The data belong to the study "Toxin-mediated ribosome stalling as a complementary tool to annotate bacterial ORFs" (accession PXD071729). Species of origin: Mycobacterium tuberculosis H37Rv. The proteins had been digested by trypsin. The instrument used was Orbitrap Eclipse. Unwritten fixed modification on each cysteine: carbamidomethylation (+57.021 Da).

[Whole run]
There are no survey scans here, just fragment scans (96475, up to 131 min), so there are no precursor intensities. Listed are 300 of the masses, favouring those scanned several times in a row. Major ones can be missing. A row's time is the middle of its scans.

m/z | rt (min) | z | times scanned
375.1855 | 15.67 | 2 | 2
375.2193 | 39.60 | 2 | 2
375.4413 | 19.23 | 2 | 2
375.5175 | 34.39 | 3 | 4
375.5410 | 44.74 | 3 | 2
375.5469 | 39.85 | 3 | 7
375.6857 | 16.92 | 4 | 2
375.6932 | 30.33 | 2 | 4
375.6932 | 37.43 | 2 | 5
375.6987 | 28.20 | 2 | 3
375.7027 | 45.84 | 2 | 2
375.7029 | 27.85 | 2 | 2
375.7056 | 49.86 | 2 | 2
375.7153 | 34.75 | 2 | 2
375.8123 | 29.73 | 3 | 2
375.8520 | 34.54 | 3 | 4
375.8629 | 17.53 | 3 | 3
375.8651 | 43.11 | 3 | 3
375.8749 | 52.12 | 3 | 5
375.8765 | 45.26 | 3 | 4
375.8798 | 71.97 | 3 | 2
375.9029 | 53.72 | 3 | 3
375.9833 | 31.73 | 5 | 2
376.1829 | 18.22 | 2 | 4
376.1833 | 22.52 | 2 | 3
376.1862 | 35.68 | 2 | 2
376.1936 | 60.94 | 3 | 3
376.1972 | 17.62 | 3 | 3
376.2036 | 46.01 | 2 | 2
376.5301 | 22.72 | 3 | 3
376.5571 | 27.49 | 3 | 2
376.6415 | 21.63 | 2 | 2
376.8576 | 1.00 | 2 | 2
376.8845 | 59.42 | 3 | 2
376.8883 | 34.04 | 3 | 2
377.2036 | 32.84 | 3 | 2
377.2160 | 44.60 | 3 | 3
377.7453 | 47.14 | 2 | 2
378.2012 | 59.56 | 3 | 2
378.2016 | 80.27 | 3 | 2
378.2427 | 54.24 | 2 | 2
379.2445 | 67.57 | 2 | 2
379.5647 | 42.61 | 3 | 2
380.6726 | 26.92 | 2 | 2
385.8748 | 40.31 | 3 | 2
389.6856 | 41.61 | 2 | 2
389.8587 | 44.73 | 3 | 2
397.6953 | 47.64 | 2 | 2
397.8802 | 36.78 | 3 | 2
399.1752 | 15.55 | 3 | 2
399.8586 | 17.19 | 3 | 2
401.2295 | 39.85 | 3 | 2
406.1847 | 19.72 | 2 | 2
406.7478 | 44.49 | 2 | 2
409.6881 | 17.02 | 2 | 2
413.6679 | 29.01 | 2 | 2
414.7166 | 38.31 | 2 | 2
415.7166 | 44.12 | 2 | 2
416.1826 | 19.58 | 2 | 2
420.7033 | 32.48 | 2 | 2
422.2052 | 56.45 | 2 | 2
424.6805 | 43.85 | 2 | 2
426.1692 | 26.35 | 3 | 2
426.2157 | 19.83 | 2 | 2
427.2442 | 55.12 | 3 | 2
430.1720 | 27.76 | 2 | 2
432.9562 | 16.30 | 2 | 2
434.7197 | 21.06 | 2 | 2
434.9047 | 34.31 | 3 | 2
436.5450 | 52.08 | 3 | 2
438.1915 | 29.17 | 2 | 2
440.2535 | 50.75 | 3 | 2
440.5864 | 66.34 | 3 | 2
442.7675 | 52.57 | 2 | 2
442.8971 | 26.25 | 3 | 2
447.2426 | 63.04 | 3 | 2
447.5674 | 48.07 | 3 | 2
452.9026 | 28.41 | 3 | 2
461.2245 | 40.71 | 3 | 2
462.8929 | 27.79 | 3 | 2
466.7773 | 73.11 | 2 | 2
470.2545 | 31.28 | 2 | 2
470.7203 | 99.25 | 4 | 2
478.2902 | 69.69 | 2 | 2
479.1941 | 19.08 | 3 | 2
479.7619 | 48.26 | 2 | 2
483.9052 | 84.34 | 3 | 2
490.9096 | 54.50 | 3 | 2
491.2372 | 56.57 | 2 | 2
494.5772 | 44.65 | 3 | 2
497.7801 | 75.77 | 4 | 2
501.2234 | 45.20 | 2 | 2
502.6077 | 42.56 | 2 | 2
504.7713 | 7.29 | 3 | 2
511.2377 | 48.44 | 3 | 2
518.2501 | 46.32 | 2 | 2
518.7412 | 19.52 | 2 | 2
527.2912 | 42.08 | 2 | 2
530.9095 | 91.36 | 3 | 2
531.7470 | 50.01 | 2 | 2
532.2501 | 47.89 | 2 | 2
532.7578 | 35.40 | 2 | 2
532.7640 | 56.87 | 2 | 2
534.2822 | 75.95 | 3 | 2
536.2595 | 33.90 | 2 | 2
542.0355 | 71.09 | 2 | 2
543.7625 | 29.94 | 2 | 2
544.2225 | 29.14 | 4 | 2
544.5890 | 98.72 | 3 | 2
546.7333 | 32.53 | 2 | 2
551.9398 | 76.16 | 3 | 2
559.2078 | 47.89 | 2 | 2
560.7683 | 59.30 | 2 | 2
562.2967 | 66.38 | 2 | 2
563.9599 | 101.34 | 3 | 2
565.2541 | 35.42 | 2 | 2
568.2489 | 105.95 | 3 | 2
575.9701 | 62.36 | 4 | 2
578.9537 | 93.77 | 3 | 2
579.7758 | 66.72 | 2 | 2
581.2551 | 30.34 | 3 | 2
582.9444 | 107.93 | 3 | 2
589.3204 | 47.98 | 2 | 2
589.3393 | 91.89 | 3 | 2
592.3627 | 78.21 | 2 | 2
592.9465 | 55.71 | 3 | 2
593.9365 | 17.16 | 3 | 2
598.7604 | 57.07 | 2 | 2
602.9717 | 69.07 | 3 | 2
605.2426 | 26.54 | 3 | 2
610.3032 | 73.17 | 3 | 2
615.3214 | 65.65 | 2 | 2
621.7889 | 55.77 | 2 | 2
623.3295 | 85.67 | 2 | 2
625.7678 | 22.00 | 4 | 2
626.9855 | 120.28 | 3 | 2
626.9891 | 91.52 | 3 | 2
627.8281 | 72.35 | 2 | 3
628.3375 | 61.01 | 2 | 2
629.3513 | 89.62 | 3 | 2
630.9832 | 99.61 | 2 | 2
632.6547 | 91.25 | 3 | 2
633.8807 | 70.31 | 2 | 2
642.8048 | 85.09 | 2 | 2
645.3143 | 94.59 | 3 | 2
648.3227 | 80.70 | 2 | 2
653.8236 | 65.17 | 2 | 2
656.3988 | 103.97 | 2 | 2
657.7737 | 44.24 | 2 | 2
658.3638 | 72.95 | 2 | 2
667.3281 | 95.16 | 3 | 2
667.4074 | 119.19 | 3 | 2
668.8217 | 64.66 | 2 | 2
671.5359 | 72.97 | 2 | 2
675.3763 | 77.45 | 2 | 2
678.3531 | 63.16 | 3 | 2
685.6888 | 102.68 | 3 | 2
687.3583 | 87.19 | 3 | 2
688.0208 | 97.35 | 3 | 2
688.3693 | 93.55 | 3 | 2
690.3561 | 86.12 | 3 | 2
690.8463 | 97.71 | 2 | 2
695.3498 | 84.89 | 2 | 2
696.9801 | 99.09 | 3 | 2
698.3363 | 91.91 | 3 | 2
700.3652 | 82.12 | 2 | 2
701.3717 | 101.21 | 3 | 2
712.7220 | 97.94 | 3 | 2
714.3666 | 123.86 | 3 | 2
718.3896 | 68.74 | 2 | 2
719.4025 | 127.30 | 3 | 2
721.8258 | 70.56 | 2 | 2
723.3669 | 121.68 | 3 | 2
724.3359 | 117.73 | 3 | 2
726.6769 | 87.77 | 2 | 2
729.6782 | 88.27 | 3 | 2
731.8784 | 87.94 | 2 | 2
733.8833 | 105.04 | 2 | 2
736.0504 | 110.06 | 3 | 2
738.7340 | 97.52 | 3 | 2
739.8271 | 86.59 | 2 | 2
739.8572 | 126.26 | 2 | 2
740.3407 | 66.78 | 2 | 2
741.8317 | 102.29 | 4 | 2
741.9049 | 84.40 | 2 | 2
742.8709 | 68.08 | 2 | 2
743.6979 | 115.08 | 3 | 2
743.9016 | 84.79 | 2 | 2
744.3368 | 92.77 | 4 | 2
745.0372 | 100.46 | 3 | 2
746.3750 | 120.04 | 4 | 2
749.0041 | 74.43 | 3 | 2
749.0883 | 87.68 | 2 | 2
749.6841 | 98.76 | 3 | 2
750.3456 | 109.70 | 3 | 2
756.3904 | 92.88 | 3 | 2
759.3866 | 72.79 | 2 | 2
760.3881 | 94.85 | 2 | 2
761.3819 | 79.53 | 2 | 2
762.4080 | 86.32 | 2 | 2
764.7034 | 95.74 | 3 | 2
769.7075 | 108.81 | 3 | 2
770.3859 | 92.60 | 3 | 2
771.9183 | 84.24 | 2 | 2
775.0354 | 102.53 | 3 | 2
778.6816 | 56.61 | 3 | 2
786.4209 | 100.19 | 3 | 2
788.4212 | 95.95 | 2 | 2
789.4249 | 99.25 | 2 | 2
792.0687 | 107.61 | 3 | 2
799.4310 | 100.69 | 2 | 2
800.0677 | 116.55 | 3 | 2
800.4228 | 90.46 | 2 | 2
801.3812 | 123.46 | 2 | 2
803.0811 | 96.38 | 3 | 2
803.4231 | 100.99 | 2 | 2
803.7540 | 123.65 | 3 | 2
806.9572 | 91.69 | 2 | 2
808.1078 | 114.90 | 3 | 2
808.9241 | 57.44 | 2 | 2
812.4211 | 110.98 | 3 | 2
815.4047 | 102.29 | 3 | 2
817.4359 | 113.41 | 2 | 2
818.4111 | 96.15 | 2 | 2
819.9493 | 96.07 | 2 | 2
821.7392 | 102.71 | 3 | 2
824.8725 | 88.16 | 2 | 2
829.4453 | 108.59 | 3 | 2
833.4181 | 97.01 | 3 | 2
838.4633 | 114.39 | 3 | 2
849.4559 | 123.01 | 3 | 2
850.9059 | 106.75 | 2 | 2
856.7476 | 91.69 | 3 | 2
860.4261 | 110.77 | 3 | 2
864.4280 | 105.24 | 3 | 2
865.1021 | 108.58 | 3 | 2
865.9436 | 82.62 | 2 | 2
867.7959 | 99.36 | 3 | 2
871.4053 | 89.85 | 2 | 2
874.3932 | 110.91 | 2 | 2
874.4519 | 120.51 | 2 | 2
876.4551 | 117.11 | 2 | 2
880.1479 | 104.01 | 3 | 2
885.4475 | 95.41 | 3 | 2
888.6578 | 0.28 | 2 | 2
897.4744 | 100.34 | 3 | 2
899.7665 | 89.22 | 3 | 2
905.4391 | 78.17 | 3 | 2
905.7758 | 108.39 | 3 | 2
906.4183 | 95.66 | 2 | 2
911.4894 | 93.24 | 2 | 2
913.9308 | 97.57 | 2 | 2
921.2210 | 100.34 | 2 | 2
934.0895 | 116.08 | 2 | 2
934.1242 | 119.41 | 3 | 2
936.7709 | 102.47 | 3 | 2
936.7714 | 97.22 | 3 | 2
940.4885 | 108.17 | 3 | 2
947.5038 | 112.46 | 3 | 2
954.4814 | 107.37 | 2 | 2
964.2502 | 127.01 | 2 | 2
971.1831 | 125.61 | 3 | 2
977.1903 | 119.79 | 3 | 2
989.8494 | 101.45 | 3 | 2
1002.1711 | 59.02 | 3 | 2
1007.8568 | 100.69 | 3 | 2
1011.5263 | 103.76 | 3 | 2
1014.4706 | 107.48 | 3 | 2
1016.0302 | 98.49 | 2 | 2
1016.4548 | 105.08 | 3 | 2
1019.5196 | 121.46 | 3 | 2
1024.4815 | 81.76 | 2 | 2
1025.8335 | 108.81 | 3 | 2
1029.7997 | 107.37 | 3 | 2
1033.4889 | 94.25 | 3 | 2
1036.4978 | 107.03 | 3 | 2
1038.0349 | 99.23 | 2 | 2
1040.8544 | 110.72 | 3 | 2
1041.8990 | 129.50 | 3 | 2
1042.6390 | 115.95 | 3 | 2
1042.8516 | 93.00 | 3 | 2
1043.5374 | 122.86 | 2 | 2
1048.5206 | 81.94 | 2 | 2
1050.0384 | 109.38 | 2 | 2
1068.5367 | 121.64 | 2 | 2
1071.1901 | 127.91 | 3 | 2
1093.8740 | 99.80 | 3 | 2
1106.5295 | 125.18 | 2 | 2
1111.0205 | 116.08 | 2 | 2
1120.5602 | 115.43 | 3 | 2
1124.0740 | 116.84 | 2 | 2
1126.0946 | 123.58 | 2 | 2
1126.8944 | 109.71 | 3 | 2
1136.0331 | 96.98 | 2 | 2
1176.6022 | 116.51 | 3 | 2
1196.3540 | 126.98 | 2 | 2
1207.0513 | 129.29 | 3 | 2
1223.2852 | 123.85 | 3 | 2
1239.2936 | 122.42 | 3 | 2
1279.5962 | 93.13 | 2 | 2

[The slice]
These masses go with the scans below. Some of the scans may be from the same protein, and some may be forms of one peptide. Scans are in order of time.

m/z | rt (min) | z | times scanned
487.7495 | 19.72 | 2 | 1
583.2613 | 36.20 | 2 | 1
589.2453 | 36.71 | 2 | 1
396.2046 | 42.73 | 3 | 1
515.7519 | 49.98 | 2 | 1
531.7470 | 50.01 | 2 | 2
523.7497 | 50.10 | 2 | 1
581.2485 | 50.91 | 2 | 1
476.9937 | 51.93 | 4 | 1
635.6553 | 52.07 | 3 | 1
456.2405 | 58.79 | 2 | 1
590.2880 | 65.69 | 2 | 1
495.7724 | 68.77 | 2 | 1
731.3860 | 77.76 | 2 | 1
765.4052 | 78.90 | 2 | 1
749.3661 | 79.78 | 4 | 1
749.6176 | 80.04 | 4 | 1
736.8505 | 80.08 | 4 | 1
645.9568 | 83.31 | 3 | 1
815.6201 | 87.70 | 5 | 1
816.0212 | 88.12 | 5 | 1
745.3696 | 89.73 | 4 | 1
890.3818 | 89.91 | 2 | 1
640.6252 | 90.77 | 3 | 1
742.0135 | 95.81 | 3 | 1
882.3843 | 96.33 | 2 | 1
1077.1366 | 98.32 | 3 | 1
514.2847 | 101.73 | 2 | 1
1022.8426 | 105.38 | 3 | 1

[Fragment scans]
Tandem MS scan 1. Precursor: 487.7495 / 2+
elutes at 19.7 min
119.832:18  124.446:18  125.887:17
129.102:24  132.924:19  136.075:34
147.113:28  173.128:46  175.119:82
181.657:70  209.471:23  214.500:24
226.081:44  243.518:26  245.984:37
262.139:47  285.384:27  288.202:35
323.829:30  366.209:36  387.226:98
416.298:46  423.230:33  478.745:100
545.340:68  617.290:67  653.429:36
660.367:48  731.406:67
Match: ENADEKIR
Confidence in the match: near certain, 99%
Next best: n/a
Peak annotations:
y1: 175.12
b2-H2O: 226.08
y2: 288.20
y6++: 366.21
y3: 416.30
y7++: 423.23
parent-H2O++: 478.75
y4: 545.34
y5: 660.37
y6: 731.41

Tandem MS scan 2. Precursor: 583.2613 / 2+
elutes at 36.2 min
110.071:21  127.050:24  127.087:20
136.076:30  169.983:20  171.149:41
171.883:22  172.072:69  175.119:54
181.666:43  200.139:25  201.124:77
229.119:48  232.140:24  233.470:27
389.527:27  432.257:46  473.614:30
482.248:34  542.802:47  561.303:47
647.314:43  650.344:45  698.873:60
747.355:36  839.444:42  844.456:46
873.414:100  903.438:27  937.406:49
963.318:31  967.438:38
Match: VEDNM(ox)ESIGR
Confidence in the match: near certain, 99%
Next best: n/a
Peak annotations:
y1: 175.12
a2: 201.12
b2: 229.12
y2: 232.14
y4: 432.26
y5: 561.30
y8: 937.41

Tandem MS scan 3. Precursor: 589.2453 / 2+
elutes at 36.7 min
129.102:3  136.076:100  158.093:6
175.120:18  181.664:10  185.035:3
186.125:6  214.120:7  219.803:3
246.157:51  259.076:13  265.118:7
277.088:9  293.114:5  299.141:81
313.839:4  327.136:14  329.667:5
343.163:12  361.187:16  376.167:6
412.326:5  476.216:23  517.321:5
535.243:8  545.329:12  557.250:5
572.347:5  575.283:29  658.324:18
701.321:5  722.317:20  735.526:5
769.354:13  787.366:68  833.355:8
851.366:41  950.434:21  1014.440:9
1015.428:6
Match: YYEM(ox)VDDAR
Confidence in the match: near certain, 99%
Next best: n/a
Peak annotations:
imm(Y): 136.08
y1-NH3: 158.09
y1: 175.12
y2: 246.16
int(EM(ox)-H2O): 259.08
int(YE-CO): 265.12
int(EM(ox)): 277.09
int(YE): 293.11
a2: 299.14
b2: 327.14
y3: 361.19
y4: 476.22
parent-CH4SO++: 557.25
y5: 575.28
y6-CH4SO: 658.32
y6: 722.32
y7-CH4SO: 787.37
y7-H2O: 833.36
y7: 851.37
y8-CH4SO: 950.43
y8: 1014.44

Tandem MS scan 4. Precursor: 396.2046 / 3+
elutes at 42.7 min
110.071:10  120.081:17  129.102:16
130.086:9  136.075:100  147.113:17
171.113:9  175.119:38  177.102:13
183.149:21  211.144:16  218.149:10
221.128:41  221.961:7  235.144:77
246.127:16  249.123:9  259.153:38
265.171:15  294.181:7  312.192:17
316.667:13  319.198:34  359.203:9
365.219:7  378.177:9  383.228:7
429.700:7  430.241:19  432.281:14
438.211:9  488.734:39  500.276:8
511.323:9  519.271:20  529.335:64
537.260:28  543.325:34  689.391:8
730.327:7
Match: IPTQDDWRR
Confidence in the match: near certain, 99%
Next best: n/a
Peak annotations:
y1: 175.12
a2: 183.15
b2: 211.14
y3++: 259.15
b3-H2O: 294.18
b3: 312.19
y4++: 316.67
y6-NH3++: 429.70
y6++: 438.21
y7++: 488.73
y3-NH3: 500.28
y8++: 537.26
y5-NH3: 730.33

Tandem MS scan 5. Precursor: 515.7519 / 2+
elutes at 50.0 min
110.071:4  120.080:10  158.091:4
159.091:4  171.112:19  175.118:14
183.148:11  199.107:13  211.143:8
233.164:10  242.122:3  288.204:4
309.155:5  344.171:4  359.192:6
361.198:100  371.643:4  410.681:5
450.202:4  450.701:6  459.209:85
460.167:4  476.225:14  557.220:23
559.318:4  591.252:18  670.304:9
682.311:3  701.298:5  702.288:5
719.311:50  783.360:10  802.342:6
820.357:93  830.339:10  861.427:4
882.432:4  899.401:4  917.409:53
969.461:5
Against scan 4, this peptide measures about 156.10 Da lighter. The peaks in common include that scan's b2 and y1. Shifted by that mass, divided by the ion's charge: that scan's y7++ to 410.68 (y6++ here), y8++ to 459.21 (y7++ here).
Match: IPTQDDWR
Confidence in the match: near certain, 99%
Next best: n/a
Peak annotations:
y1-NH3: 158.09
imm(W): 159.09
int(PT-CO): 171.11
y1: 175.12
a2: 183.15
int(PT): 199.11
b2: 211.14
y2-NH3: 344.17
y2: 361.20
y6++: 410.68
y7-H2O++: 450.20
y7++: 459.21
int(TQDD): 460.17
y3: 476.23
int(PTQDD): 557.22
y4: 591.25
b6: 670.30
y5-H2O: 701.30
y5-NH3: 702.29
y5: 719.31
y6-H2O: 802.34
y6: 820.36
y7-H2O: 899.40
y7: 917.41
Probable co-eluting peptide: LFTSESVTEGHPDK (3+), giving y3 359.19, y6 682.31, y7 783.36, y8 882.43, y9 969.46

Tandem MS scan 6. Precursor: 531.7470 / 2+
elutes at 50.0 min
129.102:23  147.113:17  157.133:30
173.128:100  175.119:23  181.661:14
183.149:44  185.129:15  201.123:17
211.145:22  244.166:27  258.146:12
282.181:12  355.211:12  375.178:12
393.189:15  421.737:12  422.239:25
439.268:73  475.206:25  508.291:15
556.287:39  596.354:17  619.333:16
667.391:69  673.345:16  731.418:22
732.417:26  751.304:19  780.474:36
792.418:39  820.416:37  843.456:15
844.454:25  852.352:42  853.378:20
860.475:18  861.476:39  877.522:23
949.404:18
Relative to scan 5, the neutral mass is about 31.99 Da heavier. Shared peaks include scan 5's b2 and y1. Moved by the same mass, divided by the ion's charge: scan 5's y2 to 393.19, y5 to 751.30, y6 to 852.35, y7 to 949.40, y7++ to 475.21.
Match: IPTQDDW(diox)R
Confidence in the match: very likely, 90%
Next best: n/a
Peak annotations:
y1: 175.12
a2: 183.15
b2: 211.15
y2-H2O: 375.18
y2: 393.19
b4-H2O: 422.24
y7++: 475.21
y5: 751.30
y6: 852.35
y7: 949.40

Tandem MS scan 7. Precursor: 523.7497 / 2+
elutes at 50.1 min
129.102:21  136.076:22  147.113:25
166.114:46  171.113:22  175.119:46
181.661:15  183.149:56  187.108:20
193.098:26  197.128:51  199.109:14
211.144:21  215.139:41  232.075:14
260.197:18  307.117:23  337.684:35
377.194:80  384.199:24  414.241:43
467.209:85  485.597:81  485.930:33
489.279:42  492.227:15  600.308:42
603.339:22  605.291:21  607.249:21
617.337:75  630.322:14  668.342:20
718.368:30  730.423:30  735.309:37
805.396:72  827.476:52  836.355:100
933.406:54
Compared with scan 5, the neutral mass is about 16.00 Da heavier. Recurring here: that scan's b2 and y1. Shifted by that mass: that scan's y2 to 377.19, y3 to 492.23, y4 to 607.25, y5 to 735.31, y6 to 836.36.
Match: IPTQDDW(ox)R
Confidence in the match: very likely, 90%
Next best: n/a
Peak annotations:
y1: 175.12
a2: 183.15
b2: 211.14
y2: 377.19
y7++: 467.21
y3: 492.23
y4: 607.25
y5: 735.31
y6: 836.36
y7: 933.41

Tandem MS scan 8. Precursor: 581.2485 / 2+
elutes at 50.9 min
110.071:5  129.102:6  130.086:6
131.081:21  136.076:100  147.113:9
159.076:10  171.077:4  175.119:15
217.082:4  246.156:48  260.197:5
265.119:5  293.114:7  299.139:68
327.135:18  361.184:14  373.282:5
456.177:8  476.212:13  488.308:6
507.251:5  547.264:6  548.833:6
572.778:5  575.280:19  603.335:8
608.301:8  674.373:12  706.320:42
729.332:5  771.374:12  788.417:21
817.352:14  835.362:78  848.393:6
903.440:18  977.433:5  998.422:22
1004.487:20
Relative to scan 3, the neutral mass is about 15.99 Da lighter. The peaks in common include scan 3's b2, y1, y2, y3, y4 and y5. Moved by the same mass: scan 3's y6 to 706.32, y7 to 835.36.
Match: YYEMVDDAR
Confidence in the match: near certain, 99%
Next best: n/a
Peak annotations:
imm(Y): 136.08
y1: 175.12
y2: 246.16
int(YE-CO): 265.12
int(YE): 293.11
a2: 299.14
b2: 327.14
y3: 361.18
b3: 456.18
y4: 476.21
y5: 575.28
y6: 706.32
y7-H2O: 817.35
y7: 835.36
y8: 998.42
Probable co-eluting peptide: SATDNADDLIK (2+), giving y1 147.11, b2 159.08, y2 260.20, y3 373.28, y4 488.31, y5 603.34, y6 674.37, y7 788.42, y8 903.44, y9 1004.49

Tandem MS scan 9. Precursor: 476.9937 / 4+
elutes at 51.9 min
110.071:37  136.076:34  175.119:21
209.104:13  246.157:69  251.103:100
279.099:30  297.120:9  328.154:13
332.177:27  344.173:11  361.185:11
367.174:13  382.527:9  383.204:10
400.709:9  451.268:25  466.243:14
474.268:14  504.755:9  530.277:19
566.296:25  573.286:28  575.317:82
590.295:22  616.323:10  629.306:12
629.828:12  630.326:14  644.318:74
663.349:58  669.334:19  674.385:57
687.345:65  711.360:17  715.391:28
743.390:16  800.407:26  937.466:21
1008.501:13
Match: QGAGAVYLHAHHPDIYR
Confidence in the match: near certain, 99%
Next best: n/a
Peak annotations:
imm(H): 110.07
imm(Y): 136.08
y1: 175.12
b4-NH3: 297.12
y5++: 332.18
b5-H2O: 367.17
y9+++: 382.53
y6++: 400.71
y3: 451.27
b6-H2O: 466.24
y8++: 504.76
y4: 566.30
y9++: 573.29
b7-H2O: 629.31
y10++: 629.83
y10++ iso1: 630.33
y5: 663.35
y11++: 711.36
y6: 800.41
y7: 937.47
y8: 1008.50
Probable co-eluting peptide: RPEFNVPTQDAR (3+), giving y2 246.16, y3 361.19, b3 383.20, b4 530.28, y5 590.30, b5 644.32, y6 687.35, b6 743.39

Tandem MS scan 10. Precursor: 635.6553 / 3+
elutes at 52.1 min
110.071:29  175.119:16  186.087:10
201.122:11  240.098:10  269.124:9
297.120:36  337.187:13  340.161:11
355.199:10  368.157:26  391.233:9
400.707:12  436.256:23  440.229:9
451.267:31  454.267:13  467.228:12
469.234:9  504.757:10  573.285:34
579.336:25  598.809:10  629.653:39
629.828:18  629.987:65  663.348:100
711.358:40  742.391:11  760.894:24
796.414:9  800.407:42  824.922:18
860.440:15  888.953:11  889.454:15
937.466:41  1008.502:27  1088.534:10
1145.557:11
Same neutral mass as scan 9, at another charge and at about the same time. Recurring here: scan 9's y6, y6++, y7, y8, y8++, y9++, y10++ and y11++.
Match: QGAGAVYLHAHHPDIYR
Confidence in the match: near certain, 99%
Next best: n/a
Peak annotations:
imm(H): 110.07
y1: 175.12
b2: 186.09
b3-NH3: 240.10
b4-NH3: 297.12
b5-NH3: 368.16
y6++: 400.71
b9-H2O++: 440.23
y3: 451.27
b6-NH3: 467.23
y7++: 469.23
y8++: 504.76
y9++: 573.29
parent-H2O+++: 629.65
y10++: 629.83
parent-NH3+++: 629.99
y5: 663.35
y11++: 711.36
b8-H2O: 742.39
y12++: 760.89
y13++: 796.41
y6: 800.41
y14++: 824.92
y15++: 860.44
y16++: 888.95
y16++ iso1: 889.45
y7: 937.47
y8: 1008.50
b11-NH3: 1088.53
y9: 1145.56

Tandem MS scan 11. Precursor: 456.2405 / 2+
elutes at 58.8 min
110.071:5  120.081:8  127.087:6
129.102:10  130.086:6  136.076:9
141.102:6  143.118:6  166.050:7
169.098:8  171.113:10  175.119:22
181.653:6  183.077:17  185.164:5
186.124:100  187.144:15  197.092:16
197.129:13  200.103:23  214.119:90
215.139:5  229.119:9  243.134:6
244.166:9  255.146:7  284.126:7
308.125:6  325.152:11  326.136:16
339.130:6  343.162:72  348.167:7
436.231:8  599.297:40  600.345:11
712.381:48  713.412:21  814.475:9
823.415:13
Match: AQIYAW(kyn)R
Confidence in the match: very likely, 90%
Next best: n/a
Peak annotations:
imm(Y): 136.08
y1: 175.12
b2-NH3: 183.08
b2: 200.10
y2-NH3: 348.17
y3: 436.23
y4: 599.30
y5: 712.38
y6-NH3: 823.42

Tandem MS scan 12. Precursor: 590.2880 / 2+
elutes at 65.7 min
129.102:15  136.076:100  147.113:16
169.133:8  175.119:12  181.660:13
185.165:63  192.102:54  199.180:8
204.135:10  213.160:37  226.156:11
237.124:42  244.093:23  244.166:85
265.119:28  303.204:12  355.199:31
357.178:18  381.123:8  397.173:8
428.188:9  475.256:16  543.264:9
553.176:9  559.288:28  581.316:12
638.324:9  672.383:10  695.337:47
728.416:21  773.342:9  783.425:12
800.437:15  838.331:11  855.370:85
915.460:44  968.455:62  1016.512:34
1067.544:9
Match: YTDQIWEPK
Confidence in the match: near certain, 99%
Next best: n/a
Peak annotations:
y1-H2O: 129.10
imm(Y): 136.08
y1: 147.11
y2-H2O: 226.16
a2: 237.12
int(DQ): 244.09
y2: 244.17
b2: 265.12
y3-H2O: 355.20
int(DQI): 357.18
y4: 559.29
y5: 672.38
y6: 800.44
y7: 915.46
y8: 1016.51
Probable co-eluting peptide: VLICGYGDVGK (2+), giving y2 204.14, b2 213.16, y3 303.20, y5 475.26, y7 695.34, y8 855.37, y9 968.46

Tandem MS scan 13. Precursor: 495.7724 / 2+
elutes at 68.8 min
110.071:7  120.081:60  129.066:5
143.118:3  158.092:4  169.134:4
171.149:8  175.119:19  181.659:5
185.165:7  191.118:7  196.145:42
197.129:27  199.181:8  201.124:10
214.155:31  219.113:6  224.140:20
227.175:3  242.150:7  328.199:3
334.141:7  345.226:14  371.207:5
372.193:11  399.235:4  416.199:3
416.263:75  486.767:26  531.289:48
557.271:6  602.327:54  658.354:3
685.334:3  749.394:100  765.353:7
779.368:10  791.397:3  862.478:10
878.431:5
Match: QLFADAGIR
Confidence in the match: near certain, 99%
Next best: n/a
Peak annotations:
imm(F): 120.08
int(AG): 129.07
y1-NH3: 158.09
y1: 175.12
int(FA-CO): 191.12
a2: 214.16
int(FA): 219.11
b2-H2O: 224.14
b2: 242.15
y3-NH3: 328.20
int(FAD): 334.14
y3: 345.23
b3-H2O: 371.21
b3-NH3: 372.19
y4-NH3: 399.24
y4: 416.26
parent-H2O++: 486.77
y5: 531.29
b5-H2O: 557.27
y6: 602.33
b7-H2O: 685.33
y7: 749.39
y8: 862.48

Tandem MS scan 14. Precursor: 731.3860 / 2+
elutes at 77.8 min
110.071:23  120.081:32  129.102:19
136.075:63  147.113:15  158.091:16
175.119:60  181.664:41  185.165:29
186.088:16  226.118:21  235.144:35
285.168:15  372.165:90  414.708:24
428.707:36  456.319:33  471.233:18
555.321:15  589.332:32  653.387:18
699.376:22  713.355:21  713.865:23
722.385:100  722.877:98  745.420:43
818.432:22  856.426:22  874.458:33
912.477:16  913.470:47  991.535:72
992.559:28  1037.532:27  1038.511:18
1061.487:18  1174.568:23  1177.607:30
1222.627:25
Match: QRGEPVSCFLLR
Confidence in the match: very likely, 90%
Next best: n/a
Peak annotations:
imm(F): 120.08
y1-NH3: 158.09
y1: 175.12
b2: 285.17
b4: 471.23
parent-H2O++: 722.39
parent-NH3++: 722.88
y8: 991.54
b9: 1061.49
b10: 1174.57
y10: 1177.61

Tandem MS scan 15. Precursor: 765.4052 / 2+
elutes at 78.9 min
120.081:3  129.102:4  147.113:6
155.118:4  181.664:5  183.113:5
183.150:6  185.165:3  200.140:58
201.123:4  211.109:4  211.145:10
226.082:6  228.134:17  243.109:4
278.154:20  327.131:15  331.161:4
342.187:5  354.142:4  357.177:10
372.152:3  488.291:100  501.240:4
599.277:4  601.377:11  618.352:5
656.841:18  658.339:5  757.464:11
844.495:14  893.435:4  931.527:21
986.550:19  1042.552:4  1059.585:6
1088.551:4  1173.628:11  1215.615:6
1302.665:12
Match: NIENQSSGVIPIMK
Confidence in the match: near certain, 99%
Next best: n/a
Peak annotations:
y1-H2O: 129.10
y1: 147.11
int(IP-CO): 183.15
a2: 200.14
b2-NH3: 211.11
int(IP): 211.15
b2: 228.13
int(NQ): 243.11
y2: 278.15
int(SSGV): 331.16
int(PIM): 342.19
int(ENQ-H2O): 354.14
b3: 357.18
int(ENQ): 372.15
y4: 488.29
b5: 599.28
y5: 601.38
y7: 757.46
y8: 844.50
y9: 931.53
y10-NH3: 1042.55
y10: 1059.59
y11: 1173.63
y12: 1302.67

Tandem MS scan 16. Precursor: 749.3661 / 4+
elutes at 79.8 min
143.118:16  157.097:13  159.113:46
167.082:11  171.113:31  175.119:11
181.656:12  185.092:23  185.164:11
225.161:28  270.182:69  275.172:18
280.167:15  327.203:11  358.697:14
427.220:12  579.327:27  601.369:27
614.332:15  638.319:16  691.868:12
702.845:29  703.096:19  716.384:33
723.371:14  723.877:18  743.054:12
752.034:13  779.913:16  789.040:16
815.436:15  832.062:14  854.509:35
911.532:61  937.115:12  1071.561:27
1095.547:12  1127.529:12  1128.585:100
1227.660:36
Match: SVPSIEQGNNDSHAIGLGQM(ox)NLHGYLAR
Confidence in the match: very likely, 90%
Next best: n/a
Peak annotations:
a2: 159.11
y1: 175.12
y6++: 358.70
int(PSIE): 427.22
y5: 579.33
y11++: 638.32
y26++++: 702.85
y26++++ iso1: 703.10
y6: 716.38
y13++: 723.37
y13++ iso1: 723.88
y21+++: 752.03
y14++: 779.91
y15++: 815.44
Probable co-eluting peptide: VAVVGCGPGVAAALAGK (2+), giving b2 171.11, b3 270.18, y3 275.17, y7 601.37, y10 854.51, y11 911.53, y12 1071.56, y13 1128.59, y14 1227.66

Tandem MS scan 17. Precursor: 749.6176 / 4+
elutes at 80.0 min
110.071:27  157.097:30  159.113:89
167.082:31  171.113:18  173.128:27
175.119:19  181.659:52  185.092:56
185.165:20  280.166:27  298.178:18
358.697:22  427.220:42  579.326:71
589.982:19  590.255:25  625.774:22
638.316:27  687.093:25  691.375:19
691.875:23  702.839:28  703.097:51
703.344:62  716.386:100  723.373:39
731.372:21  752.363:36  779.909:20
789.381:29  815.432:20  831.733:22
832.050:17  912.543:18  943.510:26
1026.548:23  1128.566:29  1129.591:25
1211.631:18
Match: SVPSIEQGNNDSHAIGLGQM(ox)NLHGYLAR with an M+1 precursor
Confidence in the match: likely, 80%
Next best: n/a
Peak annotations:
imm(H): 110.07
a2: 159.11
y1: 175.12
int(PSI-H2O): 280.17
int(PSI): 298.18
y6++: 358.70
int(PSIE): 427.22
y5: 579.33
y11++: 638.32
y13-CH4SO++: 691.38
y13-CH4SO++ iso1: 691.88
y6: 716.39
y13++: 723.37
y14++: 779.91
y15++: 815.43
y8: 943.51
y9-CH4SO: 1026.55
y11-CH4SO: 1211.63

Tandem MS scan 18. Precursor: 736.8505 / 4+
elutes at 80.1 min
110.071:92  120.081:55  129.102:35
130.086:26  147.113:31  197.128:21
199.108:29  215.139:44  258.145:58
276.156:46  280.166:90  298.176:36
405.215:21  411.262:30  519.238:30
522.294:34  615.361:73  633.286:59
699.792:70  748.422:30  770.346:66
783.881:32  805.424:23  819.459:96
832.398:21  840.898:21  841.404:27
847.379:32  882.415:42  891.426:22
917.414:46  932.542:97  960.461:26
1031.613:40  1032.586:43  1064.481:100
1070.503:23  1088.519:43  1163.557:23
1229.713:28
Match: EAAHQYFLQHVNQNTVFFHNQDEK
Confidence in the match: near certain, 99%
Next best: n/a
Peak annotations:
imm(H): 110.07
imm(F): 120.08
y1-H2O: 129.10
y1-NH3: 130.09
y1: 147.11
y2-H2O: 258.15
y2: 276.16
y4: 519.24
y5: 633.29
y6: 770.35
b13++: 783.88
b14++: 840.90
b14++ iso1: 841.40
b7: 847.38
b15-H2O++: 882.42
b15++: 891.43
y7: 917.41
b8: 960.46
y8: 1064.48
b9-H2O: 1070.50
b9: 1088.52
y9: 1163.56
Probable co-eluting peptide: ELPTVIANSTTVVK (2+), giving y7 748.42, y8 819.46, y9 932.54, y10 1031.61, y12 1229.71

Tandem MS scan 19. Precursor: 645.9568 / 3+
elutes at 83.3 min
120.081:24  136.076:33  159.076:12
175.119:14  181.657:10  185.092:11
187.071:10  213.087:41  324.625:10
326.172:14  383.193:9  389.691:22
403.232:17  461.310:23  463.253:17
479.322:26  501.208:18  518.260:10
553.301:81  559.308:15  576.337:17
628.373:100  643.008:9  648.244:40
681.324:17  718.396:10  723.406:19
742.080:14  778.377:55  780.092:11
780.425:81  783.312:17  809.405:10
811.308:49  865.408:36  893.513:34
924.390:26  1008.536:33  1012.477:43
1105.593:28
Match: RNDDM(ox)YLFSPYDVER
Confidence in the match: near certain, 99%
Next best: n/a
Peak annotations:
imm(F): 120.08
imm(Y): 136.08
y1: 175.12
b5++: 324.63
y6++: 389.69
y3: 403.23
b4: 501.21
y4: 518.26
b5: 648.24
y5: 681.32
y6: 778.38
a6: 783.31
b6: 811.31
y7: 865.41
b7: 924.39
y8: 1012.48
Probable co-eluting peptide: GEPDLGFISAASK (2+), giving b2 187.07, y5 463.25, y6 576.34, y7 723.41, y8 780.43, y9 893.51, y10 1008.54, y11 1105.59

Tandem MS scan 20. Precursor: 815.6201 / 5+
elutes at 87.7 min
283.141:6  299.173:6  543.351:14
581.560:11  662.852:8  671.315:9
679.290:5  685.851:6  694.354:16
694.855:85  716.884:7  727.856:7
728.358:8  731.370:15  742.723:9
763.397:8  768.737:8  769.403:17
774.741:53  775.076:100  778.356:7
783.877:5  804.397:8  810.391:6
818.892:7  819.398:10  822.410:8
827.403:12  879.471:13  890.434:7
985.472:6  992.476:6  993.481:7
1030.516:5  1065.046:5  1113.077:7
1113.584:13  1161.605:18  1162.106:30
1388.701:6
Match: ESVQAHGIYNQNLQAVPPTGSISYINHSTSSIHPIVSK
Confidence in the match: toss-up, 60%
Next best: n/a
Peak annotations:
int(VQA): 299.17
y5: 543.35
b12++: 671.32
b13++: 727.86
b13++ iso1: 728.36
y22+++: 774.74
y22+++ iso1: 775.08
b8-H2O: 804.40
b15-NH3++: 818.89
b15-NH3++ iso1: 819.40
b8: 822.41
b15++: 827.40
b9: 985.47
y21++: 1113.08
y21++ iso1: 1113.58
y22++: 1161.61
y22++ iso1: 1162.11

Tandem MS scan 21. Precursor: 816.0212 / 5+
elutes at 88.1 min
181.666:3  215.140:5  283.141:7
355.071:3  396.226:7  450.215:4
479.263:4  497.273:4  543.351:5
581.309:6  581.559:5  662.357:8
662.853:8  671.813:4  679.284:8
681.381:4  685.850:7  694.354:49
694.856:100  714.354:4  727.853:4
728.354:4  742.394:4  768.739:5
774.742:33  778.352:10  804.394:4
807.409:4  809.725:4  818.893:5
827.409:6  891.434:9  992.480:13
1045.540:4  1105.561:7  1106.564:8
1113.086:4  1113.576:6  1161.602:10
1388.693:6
Match: ESVQAHGIYNQNLQAVPPTGSISYINHSTSSIHPIVSK with an M+2 precursor
Confidence in the match: toss-up, 60%
Next best: n/a
Peak annotations:
y4-NH3++: 215.14
int(QAVP): 396.23
y5: 543.35
y13-H2O++: 694.86
b13++: 727.85
b13++ iso1: 728.35
y21+++: 742.39
y22+++: 774.74
b8-H2O: 804.39
b15-NH3++: 818.89
b15++: 827.41
y21++: 1113.09
y22++: 1161.60

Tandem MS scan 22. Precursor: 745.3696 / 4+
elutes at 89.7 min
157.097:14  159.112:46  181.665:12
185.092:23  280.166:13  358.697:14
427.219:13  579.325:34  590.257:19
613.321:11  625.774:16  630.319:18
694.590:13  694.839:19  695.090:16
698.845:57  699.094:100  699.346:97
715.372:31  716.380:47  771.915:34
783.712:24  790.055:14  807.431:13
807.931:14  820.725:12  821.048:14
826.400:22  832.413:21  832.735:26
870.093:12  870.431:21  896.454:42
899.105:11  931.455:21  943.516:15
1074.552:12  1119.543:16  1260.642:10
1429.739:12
Relative to scan 16, the neutral mass is about 15.99 Da lighter. Shared peaks include that scan's y5, y6 and y6++. Shifted by that mass, divided by the ion's charge: scan 16's y11++ to 630.32, y13++ to 715.37, y14++ to 771.92, y15++ to 807.43, y26++++ to 698.85.
Match: SVPSIEQGNNDSHAIGLGQMNLHGYLAR
Confidence in the match: near certain, 99%
Next best: n/a
Peak annotations:
int(PS-CO): 157.10
a2: 159.11
int(PS): 185.09
y6++: 358.70
int(PSIE): 427.22
y5: 579.33
b6: 613.32
y11++: 630.32
y26++++: 698.85
y26++++ iso1: 699.09
y26++++ iso2: 699.35
y13++: 715.37
y6: 716.38
y14++: 771.92
y15++: 807.43
y15++ iso1: 807.93
y24+++: 870.09
y24+++ iso1: 870.43
y25+++: 899.11
y26+++: 931.46
y8: 943.52
y9: 1074.55
y21++: 1119.54
y13: 1429.74

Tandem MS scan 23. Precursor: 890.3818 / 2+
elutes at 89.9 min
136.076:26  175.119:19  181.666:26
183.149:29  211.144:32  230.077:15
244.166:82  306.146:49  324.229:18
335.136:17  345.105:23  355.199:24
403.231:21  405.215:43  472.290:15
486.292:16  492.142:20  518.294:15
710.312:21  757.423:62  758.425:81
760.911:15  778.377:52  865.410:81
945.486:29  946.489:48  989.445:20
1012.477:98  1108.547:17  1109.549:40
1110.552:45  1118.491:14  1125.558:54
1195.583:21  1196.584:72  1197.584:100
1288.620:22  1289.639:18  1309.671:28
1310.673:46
Relative to scan 19, this peptide measures about 156.10 Da lighter. Shared peaks include that scan's y1, y3, y6, y7 and y8. Moved by the same mass: scan 19's b4 to 345.11 (b3 here), b5 to 492.14 (b4 here).
Match: NDDM(ox)YLFSPYDVER
Confidence in the match: near certain, 99%
Next best: n/a
Peak annotations:
imm(Y): 136.08
y1: 175.12
b2: 230.08
b3: 345.11
y3: 403.23
b4: 492.14
y6: 778.38
y7: 865.41
y8: 1012.48
y9-NH3: 1108.55
y9: 1125.56
y10: 1288.62
Probable co-eluting peptide: TGTPLLSYGMPTSPTVR (2+), giving y4 472.29, y7 757.42, y9 945.49, y11 1195.58

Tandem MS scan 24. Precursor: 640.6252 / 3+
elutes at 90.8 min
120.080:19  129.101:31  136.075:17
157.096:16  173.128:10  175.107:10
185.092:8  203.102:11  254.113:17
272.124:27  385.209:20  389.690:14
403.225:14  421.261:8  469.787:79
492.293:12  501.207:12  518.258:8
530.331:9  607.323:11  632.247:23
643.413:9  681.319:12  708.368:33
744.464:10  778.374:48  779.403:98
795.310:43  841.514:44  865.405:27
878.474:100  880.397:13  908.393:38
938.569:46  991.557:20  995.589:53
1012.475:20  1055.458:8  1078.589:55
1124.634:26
Against scan 19, the neutral mass is about 15.99 Da lighter. Shared peaks include that scan's b4, y4, y5, y6, y6++, y7 and y8. Shifted by that mass: scan 19's b5 to 632.25, b6 to 795.31, b7 to 908.39.
Match: RNDDMYLFSPYDVER
Confidence in the match: near certain, 99%
Next best: n/a
Peak annotations:
imm(F): 120.08
imm(Y): 136.08
y6++: 389.69
b4: 501.21
y4: 518.26
b5: 632.25
y5: 681.32
y6: 778.37
b6: 795.31
y7: 865.41
a7: 880.40
b7: 908.39
y8: 1012.48
b8: 1055.46
Probable co-eluting peptide: TTSIVATDLFGR (2+), giving b2 203.10, y4 492.29, y5 607.32, y6 708.37, y7 779.40, y8 878.47, y9 991.56, y10 1078.59

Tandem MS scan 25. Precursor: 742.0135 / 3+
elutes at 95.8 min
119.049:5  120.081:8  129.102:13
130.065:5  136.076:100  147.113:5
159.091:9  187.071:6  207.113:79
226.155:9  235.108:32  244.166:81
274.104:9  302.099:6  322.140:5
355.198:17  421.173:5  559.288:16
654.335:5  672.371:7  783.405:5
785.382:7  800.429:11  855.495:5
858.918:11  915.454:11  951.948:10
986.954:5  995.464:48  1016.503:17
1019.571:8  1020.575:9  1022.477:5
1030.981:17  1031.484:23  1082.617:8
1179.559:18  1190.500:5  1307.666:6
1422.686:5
Against scan 12, the neutral mass is about 1044.46 Da heavier. Shared peaks include that scan's y1, y2, y4, y5, y6, y7 and y8.
Match: YASGEFFDKYTDQIWEPK
Confidence in the match: near certain, 99%
Next best: n/a
Peak annotations:
imm(F): 120.08
y1-H2O: 129.10
imm(Y): 136.08
y1: 147.11
imm(W): 159.09
int(GE): 187.07
a2: 207.11
y2-H2O: 226.16
b2: 235.11
y2: 244.17
int(SGE): 274.10
b3: 322.14
y3-H2O: 355.20
int(SGEF): 421.17
y4: 559.29
y10++: 654.34
y5: 672.37
y6-NH3: 783.41
y12++: 785.38
y6: 800.43
y13++: 858.92
y7: 915.45
y15++: 951.95
y16-NH3++: 986.95
y16++: 995.46
y8: 1016.50
y17-NH3++: 1022.48
y17++: 1030.98
y17++ iso1: 1031.48
y9: 1179.56
y10: 1307.67
y11: 1422.69

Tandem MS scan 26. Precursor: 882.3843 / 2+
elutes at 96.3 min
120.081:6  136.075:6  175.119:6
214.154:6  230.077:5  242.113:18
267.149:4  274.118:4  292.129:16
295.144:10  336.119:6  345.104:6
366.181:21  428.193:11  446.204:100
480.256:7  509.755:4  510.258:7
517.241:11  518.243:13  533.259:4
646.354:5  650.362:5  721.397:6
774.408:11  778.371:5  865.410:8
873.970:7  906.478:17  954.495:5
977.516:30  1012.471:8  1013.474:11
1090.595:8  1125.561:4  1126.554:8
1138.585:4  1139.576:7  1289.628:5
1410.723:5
Against scan 23, this peptide measures about 15.99 Da lighter. Recurring here: that scan's b2, b3, y1, y6, y7, y8 and y9.
Match: NDDMYLFSPYDVER
Confidence in the match: very likely, 90%
Next best: n/a
Peak annotations:
imm(F): 120.08
imm(Y): 136.08
y1: 175.12
b2: 230.08
b3: 345.10
y6: 778.37
y7: 865.41
y8: 1012.47
y9: 1125.56

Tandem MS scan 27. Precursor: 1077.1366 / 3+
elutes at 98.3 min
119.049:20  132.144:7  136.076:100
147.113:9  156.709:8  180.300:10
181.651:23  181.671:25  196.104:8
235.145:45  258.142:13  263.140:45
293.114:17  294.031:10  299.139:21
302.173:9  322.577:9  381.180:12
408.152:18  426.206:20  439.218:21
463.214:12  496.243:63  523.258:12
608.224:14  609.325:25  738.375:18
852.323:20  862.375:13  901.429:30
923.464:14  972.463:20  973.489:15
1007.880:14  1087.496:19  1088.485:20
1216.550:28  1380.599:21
Match: VYYPAPYM(ox)TNDNLEYYEDAYEIGYEK
Confidence in the match: very likely, 90%
Next best: n/a
Peak annotations:
imm(Y): 136.08
y1: 147.11
a2: 235.15
y2-H2O: 258.14
b2: 263.14
int(EY): 293.11
b3: 426.21
y3: 439.22
y4: 496.24
b4: 523.26
y5: 609.33
y6: 738.38
y7: 901.43
y8: 972.46
y9: 1087.50
b10: 1216.55

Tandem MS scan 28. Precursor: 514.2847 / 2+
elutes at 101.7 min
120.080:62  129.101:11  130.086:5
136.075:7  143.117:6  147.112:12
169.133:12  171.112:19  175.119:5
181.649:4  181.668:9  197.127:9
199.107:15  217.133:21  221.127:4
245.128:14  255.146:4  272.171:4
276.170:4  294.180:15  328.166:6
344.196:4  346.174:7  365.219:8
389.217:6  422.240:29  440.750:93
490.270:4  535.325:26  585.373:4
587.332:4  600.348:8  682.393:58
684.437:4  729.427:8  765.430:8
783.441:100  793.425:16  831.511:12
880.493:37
Match: FPTFLGAFK
Confidence in the match: near certain, 99%
Next best: n/a
Peak annotations:
imm(F): 120.08
y1-H2O: 129.10
y1-NH3: 130.09
int(LG-CO): 143.12
y1: 147.11
int(LG): 171.11
int(PT): 199.11
a2: 217.13
b2: 245.13
y2-H2O: 276.17
y2: 294.18
b3-H2O: 328.17
b3: 346.17
y3: 365.22
int(FLGA): 389.22
y4: 422.24
y8++: 440.75
y5: 535.33
y6: 682.39
y7-H2O: 765.43
y7: 783.44
y8: 880.49

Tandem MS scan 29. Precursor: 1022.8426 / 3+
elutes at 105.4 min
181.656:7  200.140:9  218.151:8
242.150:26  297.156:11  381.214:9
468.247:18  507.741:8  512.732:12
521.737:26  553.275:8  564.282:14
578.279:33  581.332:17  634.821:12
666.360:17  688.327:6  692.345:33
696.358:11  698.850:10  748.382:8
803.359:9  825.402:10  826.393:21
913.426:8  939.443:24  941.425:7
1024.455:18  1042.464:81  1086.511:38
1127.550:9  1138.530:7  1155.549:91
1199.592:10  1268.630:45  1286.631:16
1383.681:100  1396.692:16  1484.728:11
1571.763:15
Match: ITHSNLCSEILQVSTPSLFNEDLSYAK
Confidence in the match: near certain, 99%
Next best: n/a
Peak annotations:
y2-H2O: 200.14
y2: 218.15
int(LQ): 242.15
y3: 381.21
y4: 468.25
b9-H2O++: 512.73
b9++: 521.74
b5: 553.28
b10++: 578.28
y5: 581.33
b11++: 634.82
b6: 666.36
y12++: 692.35
y6: 696.36
b12++: 698.85
b13++: 748.38
y7: 825.40
b7: 826.39
b8: 913.43
y8: 939.44
b9-H2O: 1024.46
b9: 1042.46
y9: 1086.51
a10: 1127.55
b10-NH3: 1138.53
b10: 1155.55
y10: 1199.59
b11: 1268.63
y11: 1286.63
y12: 1383.68
b12: 1396.69
y13: 1484.73
y14: 1571.76

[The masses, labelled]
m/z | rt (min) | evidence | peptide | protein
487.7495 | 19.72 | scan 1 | ENADEKIR | nrdE
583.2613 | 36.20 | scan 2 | VEDNM(ox)ESIGR | nrdE
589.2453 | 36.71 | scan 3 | YYEM(ox)VDDAR | nrdE
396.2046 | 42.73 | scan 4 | IPTQDDWRR | nrdE
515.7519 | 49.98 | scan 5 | IPTQDDWR | nrdE
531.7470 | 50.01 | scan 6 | IPTQDDW(diox)R | nrdE
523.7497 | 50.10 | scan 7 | IPTQDDW(ox)R | nrdE
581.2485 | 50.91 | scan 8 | YYEMVDDAR | nrdE
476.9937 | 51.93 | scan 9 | QGAGAVYLHAHHPDIYR | nrdE
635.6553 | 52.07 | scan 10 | QGAGAVYLHAHHPDIYR | nrdE
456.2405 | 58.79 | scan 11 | AQIYAW(kyn)R | nrdE
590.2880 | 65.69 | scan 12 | YTDQIWEPK | nrdE
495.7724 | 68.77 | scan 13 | QLFADAGIR | nrdE
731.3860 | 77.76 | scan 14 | QRGEPVSCFLLR | nrdE
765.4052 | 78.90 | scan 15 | NIENQSSGVIPIMK | nrdE
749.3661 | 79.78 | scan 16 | SVPSIEQGNNDSHAIGLGQM(ox)NLHGYLAR | nrdE
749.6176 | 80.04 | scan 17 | SVPSIEQGNNDSHAIGLGQM(ox)NLHGYLAR with an M+1 precursor (uncertain) | nrdE, if the peptide is right
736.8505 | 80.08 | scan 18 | EAAHQYFLQHVNQNTVFFHNQDEK | nrdE
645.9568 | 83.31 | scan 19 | RNDDM(ox)YLFSPYDVER | nrdE
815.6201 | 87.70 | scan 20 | ESVQAHGIYNQNLQAVPPTGSISYINHSTSSIHPIVSK (uncertain) | nrdE, if the peptide is right
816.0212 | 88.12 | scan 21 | ESVQAHGIYNQNLQAVPPTGSISYINHSTSSIHPIVSK with an M+2 precursor (uncertain) | nrdE, if the peptide is right
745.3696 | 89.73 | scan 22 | SVPSIEQGNNDSHAIGLGQMNLHGYLAR | nrdE
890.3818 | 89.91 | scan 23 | NDDM(ox)YLFSPYDVER | nrdE
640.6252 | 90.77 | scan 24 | RNDDMYLFSPYDVER | nrdE
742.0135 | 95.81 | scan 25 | YASGEFFDKYTDQIWEPK | nrdE
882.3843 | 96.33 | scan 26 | NDDMYLFSPYDVER | nrdE
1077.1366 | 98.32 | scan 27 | VYYPAPYM(ox)TNDNLEYYEDAYEIGYEK | nrdE
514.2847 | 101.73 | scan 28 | FPTFLGAFK | nrdE
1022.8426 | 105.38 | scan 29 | ITHSNLCSEILQVSTPSLFNEDLSYAK | nrdE

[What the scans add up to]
- Scans 1, 2, 3, 4, 5, 6, 7, 8, 9, 10, 11, 12, 13, 14, 15, 16, 18, 19, 22, 23, 24, 25, 26, 27, 28 and 29: 19 peptides of Ribonucleoside-diphosphate reductase subunit alpha (nrdE, P9WH75). These scans cover residues 50-73, 110-118, 182-203, 234-247, 263-279, 286-293, 313-327, 342-350, 393-419, 464-491, 539-556, 562-579, 631-656 and 690-696 of its 725 residues. Scans 17, 20 and 21 may belong here too.